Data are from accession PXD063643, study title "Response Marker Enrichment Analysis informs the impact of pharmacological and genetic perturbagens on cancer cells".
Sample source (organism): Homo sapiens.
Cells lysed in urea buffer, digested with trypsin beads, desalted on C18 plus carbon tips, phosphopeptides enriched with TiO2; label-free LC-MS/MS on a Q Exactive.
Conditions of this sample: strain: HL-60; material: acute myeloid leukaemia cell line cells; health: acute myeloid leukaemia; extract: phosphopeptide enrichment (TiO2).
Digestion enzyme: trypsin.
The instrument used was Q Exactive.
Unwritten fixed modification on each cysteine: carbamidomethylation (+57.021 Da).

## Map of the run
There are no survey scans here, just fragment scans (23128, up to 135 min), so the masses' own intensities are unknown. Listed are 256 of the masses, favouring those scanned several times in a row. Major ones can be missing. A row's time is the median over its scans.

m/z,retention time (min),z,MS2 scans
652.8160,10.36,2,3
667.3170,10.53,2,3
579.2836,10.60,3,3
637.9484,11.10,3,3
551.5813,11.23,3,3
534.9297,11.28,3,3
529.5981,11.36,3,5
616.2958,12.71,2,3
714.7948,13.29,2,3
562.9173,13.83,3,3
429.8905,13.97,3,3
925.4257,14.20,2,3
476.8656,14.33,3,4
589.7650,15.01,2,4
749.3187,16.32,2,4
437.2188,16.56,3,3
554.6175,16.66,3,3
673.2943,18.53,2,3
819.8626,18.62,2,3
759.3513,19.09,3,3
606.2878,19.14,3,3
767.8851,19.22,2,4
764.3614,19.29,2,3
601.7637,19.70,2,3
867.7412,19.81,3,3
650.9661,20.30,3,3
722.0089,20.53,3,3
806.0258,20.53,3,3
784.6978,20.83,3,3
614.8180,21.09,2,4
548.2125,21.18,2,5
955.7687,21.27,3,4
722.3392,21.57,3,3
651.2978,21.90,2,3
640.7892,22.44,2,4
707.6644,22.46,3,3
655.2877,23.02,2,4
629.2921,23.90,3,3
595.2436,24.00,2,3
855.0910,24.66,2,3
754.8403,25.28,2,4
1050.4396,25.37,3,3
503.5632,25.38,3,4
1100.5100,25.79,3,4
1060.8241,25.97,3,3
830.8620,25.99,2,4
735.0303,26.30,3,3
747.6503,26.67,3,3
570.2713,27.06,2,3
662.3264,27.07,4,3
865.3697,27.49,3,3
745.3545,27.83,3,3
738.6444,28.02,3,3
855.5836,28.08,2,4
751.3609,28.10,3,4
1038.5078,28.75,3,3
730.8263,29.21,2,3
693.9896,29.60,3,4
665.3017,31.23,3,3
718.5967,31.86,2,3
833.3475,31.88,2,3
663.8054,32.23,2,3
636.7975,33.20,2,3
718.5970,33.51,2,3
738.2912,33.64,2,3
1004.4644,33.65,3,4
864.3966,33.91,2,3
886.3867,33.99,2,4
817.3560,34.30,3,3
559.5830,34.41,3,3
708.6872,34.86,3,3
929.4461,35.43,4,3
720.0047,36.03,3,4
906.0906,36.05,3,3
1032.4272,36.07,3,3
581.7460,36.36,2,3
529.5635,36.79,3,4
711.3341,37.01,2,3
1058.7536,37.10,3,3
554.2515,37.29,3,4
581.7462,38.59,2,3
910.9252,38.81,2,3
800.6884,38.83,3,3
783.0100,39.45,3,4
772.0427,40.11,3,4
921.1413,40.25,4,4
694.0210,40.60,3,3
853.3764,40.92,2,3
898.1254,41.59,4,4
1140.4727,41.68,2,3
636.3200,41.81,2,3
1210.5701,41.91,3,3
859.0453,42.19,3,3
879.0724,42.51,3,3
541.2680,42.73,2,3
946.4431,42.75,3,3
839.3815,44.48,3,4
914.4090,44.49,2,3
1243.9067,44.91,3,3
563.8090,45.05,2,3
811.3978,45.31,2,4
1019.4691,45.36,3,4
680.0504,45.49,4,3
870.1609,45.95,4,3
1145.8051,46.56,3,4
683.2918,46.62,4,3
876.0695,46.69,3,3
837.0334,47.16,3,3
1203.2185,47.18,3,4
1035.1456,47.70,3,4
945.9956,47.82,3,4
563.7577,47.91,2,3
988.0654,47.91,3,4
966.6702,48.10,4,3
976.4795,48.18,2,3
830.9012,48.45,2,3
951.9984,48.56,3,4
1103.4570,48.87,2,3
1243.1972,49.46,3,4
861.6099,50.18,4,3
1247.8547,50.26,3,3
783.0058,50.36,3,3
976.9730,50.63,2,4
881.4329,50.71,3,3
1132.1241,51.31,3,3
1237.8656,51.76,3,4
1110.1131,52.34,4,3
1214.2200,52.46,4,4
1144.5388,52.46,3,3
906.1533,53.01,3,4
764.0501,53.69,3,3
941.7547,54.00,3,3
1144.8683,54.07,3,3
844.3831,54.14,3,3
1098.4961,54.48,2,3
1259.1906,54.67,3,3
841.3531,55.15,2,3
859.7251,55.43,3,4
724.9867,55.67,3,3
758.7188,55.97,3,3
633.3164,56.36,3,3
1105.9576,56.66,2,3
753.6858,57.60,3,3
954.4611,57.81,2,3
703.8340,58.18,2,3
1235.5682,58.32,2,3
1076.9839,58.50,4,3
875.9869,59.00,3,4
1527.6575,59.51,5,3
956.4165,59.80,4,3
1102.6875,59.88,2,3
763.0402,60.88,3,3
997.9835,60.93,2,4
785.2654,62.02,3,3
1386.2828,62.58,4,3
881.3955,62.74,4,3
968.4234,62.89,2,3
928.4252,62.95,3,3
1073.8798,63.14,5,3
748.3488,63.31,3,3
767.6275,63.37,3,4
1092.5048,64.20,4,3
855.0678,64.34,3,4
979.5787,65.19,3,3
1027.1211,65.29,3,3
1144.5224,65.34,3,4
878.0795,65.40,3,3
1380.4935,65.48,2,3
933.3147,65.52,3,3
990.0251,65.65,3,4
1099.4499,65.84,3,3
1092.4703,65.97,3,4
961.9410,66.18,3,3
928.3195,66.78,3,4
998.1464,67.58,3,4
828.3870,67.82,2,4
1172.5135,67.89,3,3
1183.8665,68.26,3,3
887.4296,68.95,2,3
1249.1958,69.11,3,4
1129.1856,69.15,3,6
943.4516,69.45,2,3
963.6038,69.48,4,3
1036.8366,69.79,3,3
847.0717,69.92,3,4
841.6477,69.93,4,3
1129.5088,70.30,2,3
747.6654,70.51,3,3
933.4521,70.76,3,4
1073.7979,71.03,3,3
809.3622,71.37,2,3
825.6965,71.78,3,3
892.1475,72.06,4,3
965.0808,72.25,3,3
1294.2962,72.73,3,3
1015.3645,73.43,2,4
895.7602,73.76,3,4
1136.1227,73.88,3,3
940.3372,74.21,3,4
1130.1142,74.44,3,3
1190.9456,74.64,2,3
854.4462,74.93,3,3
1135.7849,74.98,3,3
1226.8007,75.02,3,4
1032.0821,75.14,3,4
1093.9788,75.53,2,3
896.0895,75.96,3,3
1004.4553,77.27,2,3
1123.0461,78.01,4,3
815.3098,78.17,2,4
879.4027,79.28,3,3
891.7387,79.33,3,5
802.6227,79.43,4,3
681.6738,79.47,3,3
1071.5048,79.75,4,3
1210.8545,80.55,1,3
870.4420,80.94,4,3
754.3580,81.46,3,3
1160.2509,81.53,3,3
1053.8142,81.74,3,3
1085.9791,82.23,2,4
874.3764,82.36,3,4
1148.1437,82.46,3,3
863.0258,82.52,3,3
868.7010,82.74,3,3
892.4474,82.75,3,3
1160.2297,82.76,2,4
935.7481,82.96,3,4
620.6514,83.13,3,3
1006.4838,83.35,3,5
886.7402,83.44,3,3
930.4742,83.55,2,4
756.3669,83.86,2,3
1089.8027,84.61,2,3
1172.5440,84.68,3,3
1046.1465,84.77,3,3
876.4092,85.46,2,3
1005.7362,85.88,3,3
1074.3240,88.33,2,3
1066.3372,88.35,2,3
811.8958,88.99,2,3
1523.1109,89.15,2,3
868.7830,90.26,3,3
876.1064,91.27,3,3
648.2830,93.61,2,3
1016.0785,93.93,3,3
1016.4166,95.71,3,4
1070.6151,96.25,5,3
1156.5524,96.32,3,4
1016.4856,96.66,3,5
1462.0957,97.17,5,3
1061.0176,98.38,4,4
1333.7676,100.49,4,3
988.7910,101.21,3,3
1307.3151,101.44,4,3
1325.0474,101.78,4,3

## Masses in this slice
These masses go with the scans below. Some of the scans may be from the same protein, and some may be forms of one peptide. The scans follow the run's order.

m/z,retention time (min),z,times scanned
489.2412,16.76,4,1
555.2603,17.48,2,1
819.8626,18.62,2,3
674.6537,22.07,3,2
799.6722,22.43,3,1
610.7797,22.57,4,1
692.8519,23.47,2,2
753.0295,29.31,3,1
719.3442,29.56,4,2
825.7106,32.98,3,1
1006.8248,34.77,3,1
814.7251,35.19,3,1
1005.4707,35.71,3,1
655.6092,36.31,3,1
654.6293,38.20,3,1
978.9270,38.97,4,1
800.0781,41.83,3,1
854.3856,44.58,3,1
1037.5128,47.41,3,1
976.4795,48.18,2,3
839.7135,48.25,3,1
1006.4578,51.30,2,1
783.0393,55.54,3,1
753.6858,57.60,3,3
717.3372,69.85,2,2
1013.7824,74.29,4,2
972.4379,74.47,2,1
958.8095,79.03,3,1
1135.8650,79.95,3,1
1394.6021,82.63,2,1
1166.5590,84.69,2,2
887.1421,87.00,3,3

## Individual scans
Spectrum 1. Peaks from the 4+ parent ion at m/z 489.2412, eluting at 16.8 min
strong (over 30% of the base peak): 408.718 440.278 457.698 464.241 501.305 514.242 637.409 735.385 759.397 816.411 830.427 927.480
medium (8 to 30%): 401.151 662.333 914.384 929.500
Top hit: IHRAS[Phospho]DPGLPAEEPKEK
Est. probability: 0.90
From: Multifunctional protein CAD (CAD, P27708)
Fragment matches: [(501.305, "y4"), (759.397, "y6"), (830.427, "y7"), (927.480, "y8"), (464.241, "y8^2"), (914.384, "b8"), (457.698, "b8^2"), (514.242, "b9^2"), (662.333, "b6-98"), (816.411, "b8-98"), (929.500, "b9-98")]

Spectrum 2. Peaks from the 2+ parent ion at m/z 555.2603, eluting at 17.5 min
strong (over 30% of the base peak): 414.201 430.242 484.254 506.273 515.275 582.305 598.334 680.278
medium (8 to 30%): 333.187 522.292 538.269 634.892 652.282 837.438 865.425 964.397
Top hit: SRTS[Phospho]PAPWK
Est. probability: 0.65
Could also be: S[Phospho]RTSPAPWK, 0.25; SRT[Phospho]SPAPWK, 0.10
Too few site-determining ions to place the modification firmly.
From: Serine/arginine repetitive matrix protein 2 (SRRM2, Q9UQ35)
Fragment matches for the leading candidate: [(333.187, "y2"), (430.242, "y3"), (598.334, "y5"), (680.278, "b6"), (484.254, "y4-17"), (582.305, "b6-98"), (865.425, "b8-98"), (652.282, "a6"), (506.273, "parent-98^2")]

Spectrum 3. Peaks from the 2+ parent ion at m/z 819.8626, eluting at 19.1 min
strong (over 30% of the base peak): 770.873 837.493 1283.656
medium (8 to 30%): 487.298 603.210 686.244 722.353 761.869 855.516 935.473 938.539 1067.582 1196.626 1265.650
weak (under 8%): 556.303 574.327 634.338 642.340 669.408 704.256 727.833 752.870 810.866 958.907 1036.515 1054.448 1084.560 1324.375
Top hit: PCSEETPAIS[Phospho]PSKR
Est. probability: 0.99
From: Isoform 2 of Deoxyuridine 5'-triphosphate nucleotidohydrolase, mitochondrial (DUT, P33316-2)
Fragment matches: [(487.298, "y4"), (935.473, "y8"), (1036.515, "y9"), (603.210, "b5"), (704.256, "b6"), (669.408, "y6-98"), (837.493, "y8-98"), (938.539, "y9-98"), (1067.582, "y10-98"), (1196.626, "y11-98"), (1283.656, "y12-98"), (642.340, "y12-98^2"), (722.353, "y13-98^2"), (686.244, "b6-18"), (1054.448, "b10-98"), (770.873, "parent-98^2"), (810.866, "parent-18^2")]

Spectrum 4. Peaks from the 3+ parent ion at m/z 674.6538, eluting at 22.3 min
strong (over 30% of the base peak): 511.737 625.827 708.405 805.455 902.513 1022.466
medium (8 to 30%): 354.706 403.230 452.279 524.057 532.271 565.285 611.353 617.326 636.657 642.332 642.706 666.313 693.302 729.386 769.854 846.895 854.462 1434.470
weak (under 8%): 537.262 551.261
Top hit: SELHQDRSS[Phospho]PPPPLPER
Est. probability: 0.75
Could also be: SELHQDRS[Phospho]SPPPPLPER, 0.15
Too few site-determining ions to place the modification firmly.
From: Tyrosine-protein phosphatase non-receptor type 22 (PTPN22, Q9Y2R2)
Fragment matches for the leading candidate: [(611.353, "y5"), (708.405, "y6"), (354.706, "y6^2"), (805.455, "y7"), (403.230, "y7^2"), (902.513, "y8"), (846.895, "y14^2"), (729.386, "y13-98^2"), (769.854, "y13-17^2"), (854.462, "y15-98^2"), (1022.466, "b9-98"), (511.737, "b9-98^2")]

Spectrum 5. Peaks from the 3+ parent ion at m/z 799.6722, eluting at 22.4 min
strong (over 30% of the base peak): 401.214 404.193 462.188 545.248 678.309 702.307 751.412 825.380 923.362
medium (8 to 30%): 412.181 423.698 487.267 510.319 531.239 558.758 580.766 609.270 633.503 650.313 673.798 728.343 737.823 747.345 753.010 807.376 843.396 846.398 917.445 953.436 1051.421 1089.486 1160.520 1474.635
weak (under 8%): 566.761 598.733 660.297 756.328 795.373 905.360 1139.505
Top hit: HGHAGAFPAAGDAGEGAPGGGSS[Phospho]PER
Est. probability: 0.75
Could also be: HGHAGAFPAAGDAGEGAPGGGS[Phospho]SPER, 0.15
Too few site-determining ions to place the modification firmly.
From: Proline and serine-rich protein 2 (PROSER2, Q86WR7)
Fragment matches for the leading candidate: [(401.214, "y3"), (923.362, "y9"), (462.188, "y9^2"), (1051.421, "y11"), (531.239, "b6"), (678.309, "b7"), (846.398, "b9"), (423.698, "b9^2"), (917.445, "b10"), (1089.486, "b12"), (545.248, "b12^2"), (1160.520, "b13"), (580.766, "b13^2"), (609.270, "b14^2"), (673.798, "b15^2"), (702.307, "b16^2"), (1474.635, "b17"), (737.823, "b17^2"), (825.380, "y9-98"), (905.360, "y9-18"), (953.436, "y11-98"), (1139.505, "y13-98"), (660.297, "b7-18"), (650.313, "a7"), (412.181, "int. PAAGD")]

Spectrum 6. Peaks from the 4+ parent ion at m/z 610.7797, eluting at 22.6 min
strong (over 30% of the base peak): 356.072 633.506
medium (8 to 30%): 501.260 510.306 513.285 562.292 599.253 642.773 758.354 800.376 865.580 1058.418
Top hit: VKAQT[Phospho]PPGPSLSGSKS[Phospho]PCPQEK
Est. probability: 0.40
Could also be: VKAQT[Phospho]PPGPSLSGS[Phospho]KSPCPQEK, 0.10; anything else, 0.50
Too few site-determining ions to place the modification firmly.
From: Serine/arginine repetitive matrix protein 2 (SRRM2, Q9UQ35), if the peptide is right
Fragment matches for the leading candidate: [(501.260, "y4"), (758.354, "y6"), (599.253, "y10^2"), (642.773, "y11^2"), (510.306, "b5-98")]

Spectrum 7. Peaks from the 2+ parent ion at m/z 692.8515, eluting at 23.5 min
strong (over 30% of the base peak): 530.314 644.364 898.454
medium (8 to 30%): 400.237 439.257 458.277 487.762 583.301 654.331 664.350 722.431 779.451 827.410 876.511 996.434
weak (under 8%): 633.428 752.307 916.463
Top hit: VELS[Phospho]PGPPKPAGR
Est. probability: 0.90
From: Pseudouridylate synthase RPUSD2 (RPUSD2, Q8IZ73)
Fragment matches: [(400.237, "y4"), (722.431, "y7"), (779.451, "y8"), (876.511, "y9")]

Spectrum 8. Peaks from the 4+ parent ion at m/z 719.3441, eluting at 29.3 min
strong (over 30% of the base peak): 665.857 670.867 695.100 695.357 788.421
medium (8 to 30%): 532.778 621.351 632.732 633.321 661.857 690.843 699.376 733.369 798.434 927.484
Top hit: SVRPIHS[Phospho]STSS[Phospho]PTISIHEVGHTGVTK
Est. probability: 0.10
Could also be: S[Phospho]VRPIHSSTSS[Phospho]PTISIHEVGHTGVTK, 0.10; SVRPIHSS[Phospho]TSS[Phospho]PTISIHEVGHTGVTK, 0.10; SVRPIHSSTS[Phospho]S[Phospho]PTISIHEVGHTGVTK, 0.05; anything else, 0.65
Too few site-determining ions to place the modification firmly.
From: Phosphorylase b kinase regulatory subunit alpha, liver isoform (PHKA2, P46019), if the peptide is right
Fragment matches for the leading candidate: [(699.376, "y7"), (798.434, "y8"), (927.484, "y9"), (532.778, "y10^2"), (788.421, "y15^2")]

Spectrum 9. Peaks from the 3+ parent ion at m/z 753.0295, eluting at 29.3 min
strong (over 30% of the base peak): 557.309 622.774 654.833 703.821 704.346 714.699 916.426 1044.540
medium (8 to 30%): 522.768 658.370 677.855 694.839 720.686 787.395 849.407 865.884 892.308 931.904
Top hit: ELQS[Phospho]KEFLSAKEETPGAGQK
Est. probability: 0.40
Could also be: ELQSKEFLS[Phospho]AKEETPGAGQK, 0.15; anything else, 0.45
Too few site-determining ions to place the modification firmly.
From: Equilibrative nucleobase transporter 1 (SLC43A3, Q8NBI5), if the peptide is right
Fragment matches for the leading candidate: [(557.309, "y6"), (787.395, "y8"), (916.426, "y9"), (1044.540, "y10"), (522.768, "y10^2")]

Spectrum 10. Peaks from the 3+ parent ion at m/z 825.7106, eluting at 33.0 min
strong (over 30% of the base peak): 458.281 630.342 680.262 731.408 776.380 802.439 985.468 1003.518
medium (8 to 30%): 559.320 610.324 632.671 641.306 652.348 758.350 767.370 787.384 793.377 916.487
Top hit: [Gln->pyro-Glu]-QKEAGLS[Phospho]QSHDDLSNATATPSVR
Est. probability: 0.45
Could also be: [Gln->pyro-Glu]-QKEAGLSQS[Phospho]HDDLSNATATPSVR, 0.40
Too few site-determining ions to place the modification firmly.
From: Phospholipid transfer protein C2CD2L (C2CD2L, O14523)
Fragment matches for the leading candidate: [(458.281, "y4"), (559.320, "y5"), (731.408, "y7"), (802.439, "y8"), (916.487, "y9"), (1003.518, "y10"), (610.324, "b6"), (680.262, "b12^2")]

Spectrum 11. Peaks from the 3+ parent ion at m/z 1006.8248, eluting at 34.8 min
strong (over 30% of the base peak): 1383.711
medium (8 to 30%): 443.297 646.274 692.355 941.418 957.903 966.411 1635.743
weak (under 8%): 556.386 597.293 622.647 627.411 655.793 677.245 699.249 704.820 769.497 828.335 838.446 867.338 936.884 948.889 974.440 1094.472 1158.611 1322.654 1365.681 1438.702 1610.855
Top hit: HAPS[Phospho]PEPAVQGTGVAGVPEESGDAAAIPAKK
Est. probability: 0.90
From: Uracil-DNA glycosylase (UNG, P13051)
Fragment matches: [(443.297, "y4"), (556.386, "y5"), (627.411, "y6"), (769.497, "y8"), (1383.711, "y14"), (692.355, "y14^2"), (1610.855, "y17"), (699.249, "b6"), (867.338, "b8"), (966.411, "b9"), (1094.472, "b10"), (704.820, "b14^2"), (1635.743, "b17"), (1365.681, "y14-18"), (646.274, "b13-18^2"), (1438.702, "b16-98")]

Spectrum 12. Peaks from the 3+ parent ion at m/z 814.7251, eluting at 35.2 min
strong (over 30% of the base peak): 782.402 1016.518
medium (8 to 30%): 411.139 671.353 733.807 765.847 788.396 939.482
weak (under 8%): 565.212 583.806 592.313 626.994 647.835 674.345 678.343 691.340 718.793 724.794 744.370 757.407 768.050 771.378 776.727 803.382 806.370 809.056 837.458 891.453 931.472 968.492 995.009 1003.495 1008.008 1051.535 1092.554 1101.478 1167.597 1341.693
Top hit: SRS[Phospho]PGPPQVDGTPTMSLERPPR
Est. probability: 0.55
Could also be: anything else, 0.45
From: Phosphoinositide 3-kinase adapter protein 1 (PIK3AP1, Q6ZUJ8), if the peptide is right
Fragment matches: [(592.313, "y10^2"), (1341.693, "y12"), (671.353, "y12^2"), (939.482, "y17^2"), (1016.518, "y19^2"), (411.139, "b3"), (565.212, "b5"), (1101.478, "b10"), (837.458, "y7-17"), (968.492, "y8-17"), (583.806, "y10-17^2"), (1008.008, "y19-17^2"), (1003.495, "b10-98"), (809.056, "parent-17^3")]

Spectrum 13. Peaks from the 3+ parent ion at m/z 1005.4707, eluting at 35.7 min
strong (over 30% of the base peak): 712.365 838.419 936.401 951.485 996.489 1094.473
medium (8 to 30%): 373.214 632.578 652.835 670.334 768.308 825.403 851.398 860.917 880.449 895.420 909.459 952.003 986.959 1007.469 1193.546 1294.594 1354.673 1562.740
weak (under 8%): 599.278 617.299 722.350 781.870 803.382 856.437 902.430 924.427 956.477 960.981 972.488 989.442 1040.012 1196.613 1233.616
Top hit: ISREPEPAAGPQAEESATVSAPAPMS[Phospho]PTR
Est. probability: 0.95
From: Sodium channel modifier 1 (SCNM1, Q9BWG6)
Fragment matches: [(373.214, "y3"), (768.308, "y6"), (936.401, "y8"), (1094.473, "y10"), (1193.546, "y11"), (1294.594, "y12"), (712.365, "b6"), (880.449, "b8"), (951.485, "b9"), (1233.616, "b12"), (652.835, "b13^2"), (1562.740, "b15"), (781.870, "b15^2"), (825.403, "b16^2"), (860.917, "b17^2"), (960.981, "b19^2"), (1040.012, "b21^2"), (670.334, "y6-98"), (838.419, "y8-98"), (909.459, "y9-98"), (989.442, "y9-18"), (996.489, "y10-98"), (1196.613, "y12-98"), (1354.673, "y14-98"), (902.430, "b18-18^2")]

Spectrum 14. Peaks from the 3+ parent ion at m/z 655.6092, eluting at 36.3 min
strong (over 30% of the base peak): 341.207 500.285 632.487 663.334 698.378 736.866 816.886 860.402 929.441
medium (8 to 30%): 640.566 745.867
Top hit: M[Oxidation]SCFSRPSMS[Phospho]PTPLDR
Est. probability: 0.55
Could also be: M[Oxidation]SCFSRPS[Phospho]MSPTPLDR, 0.15; M[Oxidation]SCFS[Phospho]RPSMSPTPLDR, 0.15
Too few site-determining ions to place the modification firmly.
From: Serine/arginine repetitive matrix protein 2 (SRRM2, Q9UQ35)
Fragment matches for the leading candidate: [(500.285, "y4"), (698.378, "y6"), (663.334, "y12-98^2"), (736.866, "y13-98^2"), (816.886, "y14-98^2"), (860.402, "y15-98^2")]

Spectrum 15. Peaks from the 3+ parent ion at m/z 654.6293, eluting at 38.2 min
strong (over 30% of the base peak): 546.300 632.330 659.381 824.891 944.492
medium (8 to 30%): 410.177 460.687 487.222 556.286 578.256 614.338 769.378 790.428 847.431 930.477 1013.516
Top hit: TPQCQHVS[Phospho]PGMLGSINR
Est. probability: 0.85
Could also be: anything else, 0.15
From: Mis18-binding protein 1 (MIS18BP1, Q6P0N0)
Fragment matches: [(546.300, "y5"), (659.381, "y6"), (790.428, "y7"), (847.431, "y8"), (944.492, "y9"), (1013.516, "y10-98"), (769.378, "y14-98^2")]

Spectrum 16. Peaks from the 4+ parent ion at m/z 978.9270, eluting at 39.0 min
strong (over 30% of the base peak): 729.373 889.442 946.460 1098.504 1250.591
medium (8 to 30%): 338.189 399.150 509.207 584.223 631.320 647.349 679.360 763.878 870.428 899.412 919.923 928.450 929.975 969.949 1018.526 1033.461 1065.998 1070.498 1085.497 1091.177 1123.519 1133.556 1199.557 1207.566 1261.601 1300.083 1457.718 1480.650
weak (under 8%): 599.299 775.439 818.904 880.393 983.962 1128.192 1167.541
Top hit: EGETQGVAFEHESPADFQNSQS[Phospho]PVQDQDKSQLSGR
Est. probability: 0.80
Could also be: EGETQGVAFEHESPADFQNS[Phospho]QSPVQDQDKSQLSGR, 0.05
Too few site-determining ions to place the modification firmly.
From: RNA-binding protein 6 (RBM6, P78332)
Fragment matches for the leading candidate: [(647.349, "y6"), (775.439, "y7"), (1018.526, "y9"), (1133.556, "y10"), (1261.601, "y11"), (631.320, "y11^2"), (1457.718, "y13"), (729.373, "y13^2"), (1300.083, "y23^2"), (1123.519, "y30^3"), (763.878, "y14-98^2"), (928.450, "y17-98^2"), (1065.998, "y19-98^2"), (1207.566, "y22-98^2"), (399.150, "b4-18"), (584.223, "b6-18"), (1480.650, "b14-18")]

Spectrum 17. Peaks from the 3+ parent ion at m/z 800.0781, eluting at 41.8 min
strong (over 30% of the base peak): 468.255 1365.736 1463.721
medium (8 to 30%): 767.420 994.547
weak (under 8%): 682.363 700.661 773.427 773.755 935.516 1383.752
Top hit: SRS[Phospho]PLLVTVVESDPRPQGQPR
Est. probability: 0.50
Could also be: S[Phospho]RSPLLVTVVESDPRPQGQPR, 0.10; anything else, 0.40
Too few site-determining ions to place the modification firmly.
From: Protein TASOR 2 (TASOR2, Q5VWN6), if the peptide is right
Fragment matches for the leading candidate: [(682.363, "y6"), (935.516, "y8"), (468.255, "y8^2"), (994.547, "y18^2"), (1463.721, "b13"), (1365.736, "b13-98"), (767.420, "parent-98^3")]

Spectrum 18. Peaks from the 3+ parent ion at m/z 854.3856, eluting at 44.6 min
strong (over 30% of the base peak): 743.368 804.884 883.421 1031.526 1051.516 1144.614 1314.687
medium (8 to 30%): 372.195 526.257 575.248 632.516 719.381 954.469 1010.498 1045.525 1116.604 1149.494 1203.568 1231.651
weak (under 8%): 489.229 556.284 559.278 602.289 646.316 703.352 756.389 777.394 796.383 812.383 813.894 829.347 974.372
Top hit: SGLAFSRPSQLST[Phospho]PAAS[Phospho]PSASEPR
Est. probability: 0.80
Could also be: SGLAFSRPSQLS[Phospho]TPAAS[Phospho]PSASEPR, 0.10
Too few site-determining ions to place the modification firmly.
From: F-box/WD repeat-containing protein 9 (FBXW9, Q5XUX1)
Fragment matches for the leading candidate: [(559.278, "y5"), (646.316, "y6"), (743.368, "y7"), (372.195, "y7^2"), (1149.494, "y11"), (575.248, "y11^2"), (719.381, "b7"), (1031.526, "b10"), (1144.614, "b11"), (1231.651, "b12"), (812.383, "y8-98"), (883.421, "y9-98"), (954.469, "y10-98"), (1051.516, "y11-98"), (526.257, "y11-98^2"), (1314.687, "b13-98"), (777.394, "b16-98^2")]

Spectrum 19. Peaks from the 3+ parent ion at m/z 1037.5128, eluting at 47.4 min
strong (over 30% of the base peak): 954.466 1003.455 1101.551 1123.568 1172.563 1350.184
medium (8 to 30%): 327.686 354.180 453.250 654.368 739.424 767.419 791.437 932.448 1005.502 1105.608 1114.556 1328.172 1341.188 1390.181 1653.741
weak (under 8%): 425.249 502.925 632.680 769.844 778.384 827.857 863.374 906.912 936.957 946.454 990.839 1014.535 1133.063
Top hit: KWPQGAVPQLPPSAPATSEMTTT[Phospho]PERPR
Est. probability: 0.35
Could also be: KWPQGAVPQLPPSAPATS[Phospho]EMTTTPERPR, 0.10; KWPQGAVPQLPPSAPATSEMT[Phospho]TTPERPR, 0.05; KWPQGAVPQLPPSAPAT[Phospho]SEMTTTPERPR, 0.05; anything else, 0.45
Too few site-determining ions to place the modification firmly.
From: Multifunctional protein CAD (CAD, P27708), if the peptide is right
Fragment matches for the leading candidate: [(654.368, "y5"), (327.686, "y5^2"), (1653.741, "y14"), (1003.455, "y18^2"), (1172.563, "y21^2"), (767.419, "b7"), (1105.608, "b10"), (769.844, "y13-18^2"), (778.384, "y14-98^2"), (954.466, "y18-98^2"), (1123.568, "y21-98^2"), (739.424, "a7")]

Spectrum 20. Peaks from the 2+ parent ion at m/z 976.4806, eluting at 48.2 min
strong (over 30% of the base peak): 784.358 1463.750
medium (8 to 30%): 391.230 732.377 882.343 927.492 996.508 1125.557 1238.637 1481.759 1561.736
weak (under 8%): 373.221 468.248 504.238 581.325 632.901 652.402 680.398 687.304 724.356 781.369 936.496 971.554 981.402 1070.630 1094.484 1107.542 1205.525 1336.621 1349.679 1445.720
Top hit: YKVPQLEIVPNS[Phospho]AEER
Est. probability: 0.99
From: Alpha-S1-casein (CSN1S1, P02662, Bos taurus), a common contaminant
Fragment matches: [(504.238, "y4"), (882.343, "y7"), (981.402, "y8"), (1094.484, "y9"), (1336.621, "y11"), (1561.736, "y13"), (781.369, "y13^2"), (391.230, "b3"), (971.554, "b8"), (1070.630, "b9"), (687.304, "y6-98"), (784.358, "y7-98"), (996.508, "y9-98"), (1125.557, "y10-98"), (1205.525, "y10-18"), (1238.637, "y11-98"), (1463.750, "y13-98"), (732.377, "y13-98^2"), (373.221, "b3-18"), (927.492, "parent-98^2"), (468.248, "int. PQLE"), (680.398, "int. PQLEIV")]

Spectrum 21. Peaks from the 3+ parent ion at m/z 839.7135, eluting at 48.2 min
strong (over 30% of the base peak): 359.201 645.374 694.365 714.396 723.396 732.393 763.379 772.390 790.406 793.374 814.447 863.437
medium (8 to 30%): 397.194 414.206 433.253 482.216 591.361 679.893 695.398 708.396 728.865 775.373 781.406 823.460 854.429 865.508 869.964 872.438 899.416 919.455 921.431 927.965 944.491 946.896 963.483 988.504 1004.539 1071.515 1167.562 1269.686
Top hit: AGMSSNQSISS[Phospho]PVLDAVPRT[Phospho]PSR
Est. probability: 0.75
Could also be: AGMSSNQSISS[Phospho]PVLDAVPRTPS[Phospho]R, 0.10; anything else, 0.15
Too few site-determining ions to place the modification firmly.
From: Serine/arginine repetitive matrix protein 2 (SRRM2, Q9UQ35)
Fragment matches for the leading candidate: [(359.201, "y3"), (793.374, "y6"), (397.194, "y6^2"), (963.483, "y8"), (694.365, "y12^2"), (921.431, "y16^2"), (695.398, "y6-98"), (775.373, "y6-18"), (865.508, "y8-98"), (433.253, "y8-98^2"), (645.374, "y12-98^2"), (728.865, "y13-98^2"), (772.390, "y14-98^2"), (872.438, "y16-98^2")]

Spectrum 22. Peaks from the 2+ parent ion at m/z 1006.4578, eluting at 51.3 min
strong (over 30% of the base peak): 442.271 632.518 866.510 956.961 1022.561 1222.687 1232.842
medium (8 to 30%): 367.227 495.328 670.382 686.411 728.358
Top hit: AGM[Oxidation]SSNQSISS[Phospho]PVLDAVPR
Est. probability: 0.80
Could also be: AGM[Oxidation]SSNQSIS[Phospho]SPVLDAVPR, 0.10
Too few site-determining ions to place the modification firmly.
From: Serine/arginine repetitive matrix protein 2 (SRRM2, Q9UQ35)
Fragment matches for the leading candidate: [(442.271, "y4"), (670.382, "y6"), (866.510, "y8"), (1022.561, "y10-98"), (1222.687, "y12-98")]

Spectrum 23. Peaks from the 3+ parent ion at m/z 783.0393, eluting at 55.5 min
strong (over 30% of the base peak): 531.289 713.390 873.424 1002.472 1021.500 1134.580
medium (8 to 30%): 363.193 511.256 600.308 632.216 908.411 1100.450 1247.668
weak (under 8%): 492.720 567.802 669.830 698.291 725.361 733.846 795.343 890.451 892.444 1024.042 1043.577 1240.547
Top hit: IIGVHQEDELLECLS[Phospho]PATSR
Est. probability: 0.90
From: Ubiquitin carboxyl-terminal hydrolase 7 (USP7, Q93009)
Fragment matches: [(363.193, "y3"), (531.289, "y5"), (698.291, "y6"), (1100.450, "y9"), (892.444, "b8"), (1021.500, "b9"), (511.256, "b9^2"), (1134.580, "b10"), (567.802, "b10^2"), (1247.668, "b11"), (600.308, "y6-98"), (713.390, "y7-98"), (873.424, "y8-98"), (1002.472, "y9-98")]

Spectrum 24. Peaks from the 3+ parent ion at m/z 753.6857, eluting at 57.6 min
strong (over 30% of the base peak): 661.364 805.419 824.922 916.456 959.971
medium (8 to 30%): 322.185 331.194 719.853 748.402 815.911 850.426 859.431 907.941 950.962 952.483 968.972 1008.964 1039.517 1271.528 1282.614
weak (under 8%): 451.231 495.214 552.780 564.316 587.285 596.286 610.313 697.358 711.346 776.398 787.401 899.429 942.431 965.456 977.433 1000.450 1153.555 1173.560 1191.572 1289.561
Top hit: ELSNS[Phospho]PLRENSFGSPLEFR
Est. probability: 0.99
From: Serine/arginine repetitive matrix protein 2 (SRRM2, Q9UQ35)
Fragment matches: [(322.185, "y2"), (451.231, "y3"), (564.316, "y4"), (661.364, "y5"), (748.402, "y6"), (805.419, "y7"), (952.483, "y8"), (1039.517, "y9"), (1153.555, "y10"), (1282.614, "y11"), (719.853, "y12^2"), (776.398, "y13^2"), (824.922, "y14^2"), (965.456, "y16^2"), (1008.964, "y17^2"), (977.433, "b8"), (787.401, "y7-18"), (711.346, "y12-17^2"), (815.911, "y14-18^2"), (859.431, "y15-98^2"), (899.429, "y15-18^2"), (916.456, "y16-98^2"), (959.971, "y17-98^2"), (1000.450, "y17-17^2"), (1289.561, "b11-18"), (697.358, "int. PLRENS")]

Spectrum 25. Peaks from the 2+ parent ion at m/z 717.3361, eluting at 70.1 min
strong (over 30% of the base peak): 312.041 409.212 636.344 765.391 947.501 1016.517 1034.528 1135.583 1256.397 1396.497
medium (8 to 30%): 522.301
Top hit: SLTSS[Phospho]LENIFSR
Est. probability: 0.95
Could also be: SLTS[Phospho]SLENIFSR, 0.05
Too few site-determining ions to place the modification firmly.
From: TBC1 domain family member 4 (TBC1D4, O60343)
Fragment matches for the leading candidate: [(409.212, "y3"), (522.301, "y4"), (636.344, "y5"), (765.391, "y6"), (947.501, "y8-98"), (1034.528, "y9-98"), (1135.583, "y10-98")]

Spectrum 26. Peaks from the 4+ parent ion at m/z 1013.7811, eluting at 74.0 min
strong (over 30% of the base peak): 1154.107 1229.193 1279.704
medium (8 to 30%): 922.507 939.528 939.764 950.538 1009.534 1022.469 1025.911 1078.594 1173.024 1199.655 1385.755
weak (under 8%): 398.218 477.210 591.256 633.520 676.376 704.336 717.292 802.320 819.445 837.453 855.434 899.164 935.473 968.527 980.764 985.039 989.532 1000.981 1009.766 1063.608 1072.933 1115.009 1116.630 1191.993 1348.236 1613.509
Top hit: QAS[Phospho]PQNLGTPGLLHPQTSPLLHSLVGQHILSVQQFTK
Est. probability: 0.55
Could also be: QASPQNLGT[Phospho]PGLLHPQTSPLLHSLVGQHILSVQQFTK, 0.30
Too few site-determining ions to place the modification firmly.
From: Multifunctional protein CAD (CAD, P27708)
Fragment matches for the leading candidate: [(837.453, "y7"), (950.538, "y8"), (1063.608, "y9"), (1385.755, "y12"), (1116.630, "y20^2"), (1279.704, "y23^2"), (1348.236, "y24^2"), (899.164, "y24^3"), (1025.911, "y28^3"), (1078.594, "y30^3"), (819.445, "y7-18"), (802.320, "b7-17"), (1009.534, "parent-17^4")]

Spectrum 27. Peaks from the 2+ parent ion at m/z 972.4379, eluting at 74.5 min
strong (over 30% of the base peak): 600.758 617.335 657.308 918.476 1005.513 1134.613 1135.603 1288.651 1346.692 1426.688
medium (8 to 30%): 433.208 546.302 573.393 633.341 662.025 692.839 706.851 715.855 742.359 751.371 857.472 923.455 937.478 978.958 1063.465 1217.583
Top hit: SSLNSS[Phospho]PWSGLMALGNSR
Est. probability: 0.55
Could also be: SSLNS[Phospho]SPWSGLMALGNSR, 0.15; S[Phospho]SLNSSPWSGLMALGNSR, 0.10; SS[Phospho]LNSSPWSGLMALGNSR, 0.05
Too few site-determining ions to place the modification firmly.
From: Dolichyl-diphosphooligosaccharide--protein glycosyltransferase subunit STT3B (STT3B, Q8TCJ2)
Fragment matches for the leading candidate: [(433.208, "y4"), (546.302, "y5"), (617.335, "y6"), (918.476, "y9"), (1005.513, "y10"), (1288.651, "y12"), (923.455, "parent-98^2")]

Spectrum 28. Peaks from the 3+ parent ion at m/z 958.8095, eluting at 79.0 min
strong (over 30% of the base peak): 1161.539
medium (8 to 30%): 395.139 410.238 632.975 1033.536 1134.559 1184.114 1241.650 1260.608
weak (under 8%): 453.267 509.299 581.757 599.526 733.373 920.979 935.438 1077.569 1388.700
Top hit: S[Phospho]LNLVDSPQPLLEKVPESDFQWPR
Est. probability: 0.85
Could also be: anything else, 0.15
From: Phosphorylase b kinase regulatory subunit alpha, liver isoform (PHKA2, P46019)
Fragment matches: [(733.373, "y5"), (935.438, "y7"), (1161.539, "y9"), (1260.608, "y10"), (1388.700, "y11"), (920.979, "y15^2"), (1033.536, "y17^2"), (1134.559, "y19^2"), (1184.114, "y20^2"), (395.139, "b3"), (410.238, "b4-98"), (509.299, "b5-98")]

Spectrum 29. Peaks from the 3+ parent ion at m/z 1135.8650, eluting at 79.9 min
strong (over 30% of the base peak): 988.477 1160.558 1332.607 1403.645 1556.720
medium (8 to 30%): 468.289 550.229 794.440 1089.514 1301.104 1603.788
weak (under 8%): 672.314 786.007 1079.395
Top hit: LTPRPS[Phospho]PSPMIESTPMSIAGDATPLLDEMDR
Est. probability: 0.35
Could also be: LTPRPSPS[Phospho]PMIESTPMSIAGDATPLLDEMDR, 0.30; LTPRPSPSPMIEST[Phospho]PMSIAGDATPLLDEMDR, 0.10; LT[Phospho]PRPSPSPMIESTPMSIAGDATPLLDEMDR, 0.05; anything else, 0.20
Too few site-determining ions to place the modification firmly.
From: Transcription elongation factor SPT6 (SUPT6H, Q7KZ85)
Fragment matches for the leading candidate: [(550.229, "y4"), (988.477, "y8"), (1089.514, "y9"), (1160.558, "y10"), (1332.607, "y12"), (1403.645, "y13"), (468.289, "b4"), (1556.720, "b14-18")]

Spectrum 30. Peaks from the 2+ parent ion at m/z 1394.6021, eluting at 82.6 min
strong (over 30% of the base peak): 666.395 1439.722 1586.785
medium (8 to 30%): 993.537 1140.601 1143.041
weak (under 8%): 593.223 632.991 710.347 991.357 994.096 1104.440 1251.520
Top hit: SFDQDS[Phospho]DVDIFPSDFPTEPPSLPR
Est. probability: 0.85
Could also be: anything else, 0.15
From: DNA topoisomerase 2-beta (TOP2B, Q02880)
Fragment matches: [(666.395, "y6"), (993.537, "y9"), (1140.601, "y10"), (1439.722, "y13"), (1586.785, "y14"), (593.223, "b5"), (991.357, "b9-98"), (1104.440, "b10-98"), (1251.520, "b11-98")]

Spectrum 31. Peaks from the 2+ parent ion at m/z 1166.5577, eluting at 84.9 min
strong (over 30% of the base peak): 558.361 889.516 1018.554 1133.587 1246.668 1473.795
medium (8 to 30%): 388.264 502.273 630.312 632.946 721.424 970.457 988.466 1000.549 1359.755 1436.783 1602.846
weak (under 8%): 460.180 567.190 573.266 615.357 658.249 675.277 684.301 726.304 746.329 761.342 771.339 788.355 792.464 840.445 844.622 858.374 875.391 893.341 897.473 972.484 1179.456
Top hit: SLS[Phospho]QSFENLLDEPAYGLIQK
Est. probability: 0.45
Could also be: SLSQS[Phospho]FENLLDEPAYGLIQK, 0.35; S[Phospho]LSQSFENLLDEPAYGLIQK, 0.20
Too few site-determining ions to place the modification firmly.
From: Isoform 2 of TBC1 domain family member 15 (TBC1D15, Q8TC07-2) (or a close relative)
Fragment matches for the leading candidate: [(558.361, "y5"), (721.424, "y6"), (792.464, "y7"), (889.516, "y8"), (1018.554, "y9"), (1133.587, "y10"), (1246.668, "y11"), (1359.755, "y12"), (1473.795, "y13"), (1602.846, "y14"), (1000.549, "y9-18"), (761.342, "b7-98"), (875.391, "b8-98"), (988.466, "b9-98")]

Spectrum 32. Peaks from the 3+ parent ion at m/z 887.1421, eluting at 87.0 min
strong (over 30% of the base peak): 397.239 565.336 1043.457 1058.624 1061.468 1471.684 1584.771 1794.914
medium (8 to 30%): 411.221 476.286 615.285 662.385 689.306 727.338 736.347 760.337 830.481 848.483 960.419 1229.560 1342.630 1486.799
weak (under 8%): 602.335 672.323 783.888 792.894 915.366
Top hit: unassigned

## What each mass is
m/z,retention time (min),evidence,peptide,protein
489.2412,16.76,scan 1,IHRAS[Phospho]DPGLPAEEPKEK,CAD
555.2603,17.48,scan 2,SRTS[Phospho]PAPWK (site uncertain),SRRM2
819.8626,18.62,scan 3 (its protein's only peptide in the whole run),PCSEETPAIS[Phospho]PSKR,DUT (rests on one peptide)
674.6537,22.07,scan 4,SELHQDRSS[Phospho]PPPPLPER (site uncertain),PTPN22
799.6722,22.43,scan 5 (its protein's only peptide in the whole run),HGHAGAFPAAGDAGEGAPGGGSS[Phospho]PER (site uncertain),PROSER2 (rests on one peptide)
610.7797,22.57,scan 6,VKAQT[Phospho]PPGPSLSGSKS[Phospho]PCPQEK (only a guess),"SRRM2, if the peptide is right"
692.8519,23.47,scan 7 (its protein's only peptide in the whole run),VELS[Phospho]PGPPKPAGR,RPUSD2 (rests on one peptide)
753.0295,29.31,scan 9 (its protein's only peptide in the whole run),ELQS[Phospho]KEFLSAKEETPGAGQK (only a guess),"SLC43A3, if the peptide is right (rests on one peptide)"
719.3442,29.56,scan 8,SVRPIHS[Phospho]STSS[Phospho]PTISIHEVGHTGVTK (only a guess),"PHKA2, if the peptide is right"
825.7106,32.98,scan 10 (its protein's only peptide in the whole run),[Gln->pyro-Glu]-QKEAGLS[Phospho]QSHDDLSNATATPSVR (site uncertain),C2CD2L (rests on one peptide)
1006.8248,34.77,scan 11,HAPS[Phospho]PEPAVQGTGVAGVPEESGDAAAIPAKK,UNG
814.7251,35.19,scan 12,SRS[Phospho]PGPPQVDGTPTMSLERPPR (uncertain),"PIK3AP1, if the peptide is right"
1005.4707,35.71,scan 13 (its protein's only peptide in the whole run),ISREPEPAAGPQAEESATVSAPAPMS[Phospho]PTR,SCNM1 (rests on one peptide)
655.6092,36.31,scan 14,M[Oxidation]SCFSRPSMS[Phospho]PTPLDR (site uncertain),SRRM2
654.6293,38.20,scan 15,TPQCQHVS[Phospho]PGMLGSINR,MIS18BP1
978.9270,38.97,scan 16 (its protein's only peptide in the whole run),EGETQGVAFEHESPADFQNSQS[Phospho]PVQDQDKSQLSGR (site uncertain),RBM6 (rests on one peptide)
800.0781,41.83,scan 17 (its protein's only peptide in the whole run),SRS[Phospho]PLLVTVVESDPRPQGQPR (uncertain),"TASOR2, if the peptide is right (rests on one peptide)"
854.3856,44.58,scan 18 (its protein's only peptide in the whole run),SGLAFSRPSQLST[Phospho]PAAS[Phospho]PSASEPR (site uncertain),FBXW9 (rests on one peptide)
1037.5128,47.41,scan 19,KWPQGAVPQLPPSAPATSEMTTT[Phospho]PERPR (only a guess),"CAD, if the peptide is right"
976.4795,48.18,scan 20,YKVPQLEIVPNS[Phospho]AEER,"CSN1S1 of Bos taurus, a contaminant"
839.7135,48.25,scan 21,AGMSSNQSISS[Phospho]PVLDAVPRT[Phospho]PSR (site uncertain),SRRM2
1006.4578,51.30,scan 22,AGM[Oxidation]SSNQSISS[Phospho]PVLDAVPR (site uncertain),SRRM2
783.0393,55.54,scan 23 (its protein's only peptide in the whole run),IIGVHQEDELLECLS[Phospho]PATSR,USP7 (rests on one peptide)
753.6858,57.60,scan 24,ELSNS[Phospho]PLRENSFGSPLEFR,SRRM2
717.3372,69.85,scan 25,SLTSS[Phospho]LENIFSR (site uncertain),TBC1D4
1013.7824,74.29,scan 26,QAS[Phospho]PQNLGTPGLLHPQTSPLLHSLVGQHILSVQQFTK (site uncertain),CAD
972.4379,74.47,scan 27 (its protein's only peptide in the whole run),SSLNSS[Phospho]PWSGLMALGNSR (site uncertain),STT3B (rests on one peptide)
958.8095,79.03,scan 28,S[Phospho]LNLVDSPQPLLEKVPESDFQWPR,PHKA2
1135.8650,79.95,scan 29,LTPRPS[Phospho]PSPMIESTPMSIAGDATPLLDEMDR (site uncertain),SUPT6H
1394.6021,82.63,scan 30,SFDQDS[Phospho]DVDIFPSDFPTEPPSLPR,TOP2B
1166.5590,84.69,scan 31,SLS[Phospho]QSFENLLDEPAYGLIQK (site uncertain),TBC1D15 (or a close relative)
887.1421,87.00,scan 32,unknown,-

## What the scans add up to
- Scans 1 and 26: 2 peptides of Multifunctional protein CAD (CAD, P27708). These scans cover residues 1855-1871 and 1898-1934 of its 2225 residues. Scan 19 may belong here too.
- Scans 2, 14, 21, 22 and 24: 5 peptides of Serine/arginine repetitive matrix protein 2 (SRRM2, Q9UQ35). These scans cover residues 1316-1334, 1394-1416, 1854-1862 and 2114-2129 of its 2752 residues. Scan 6 may belong here too.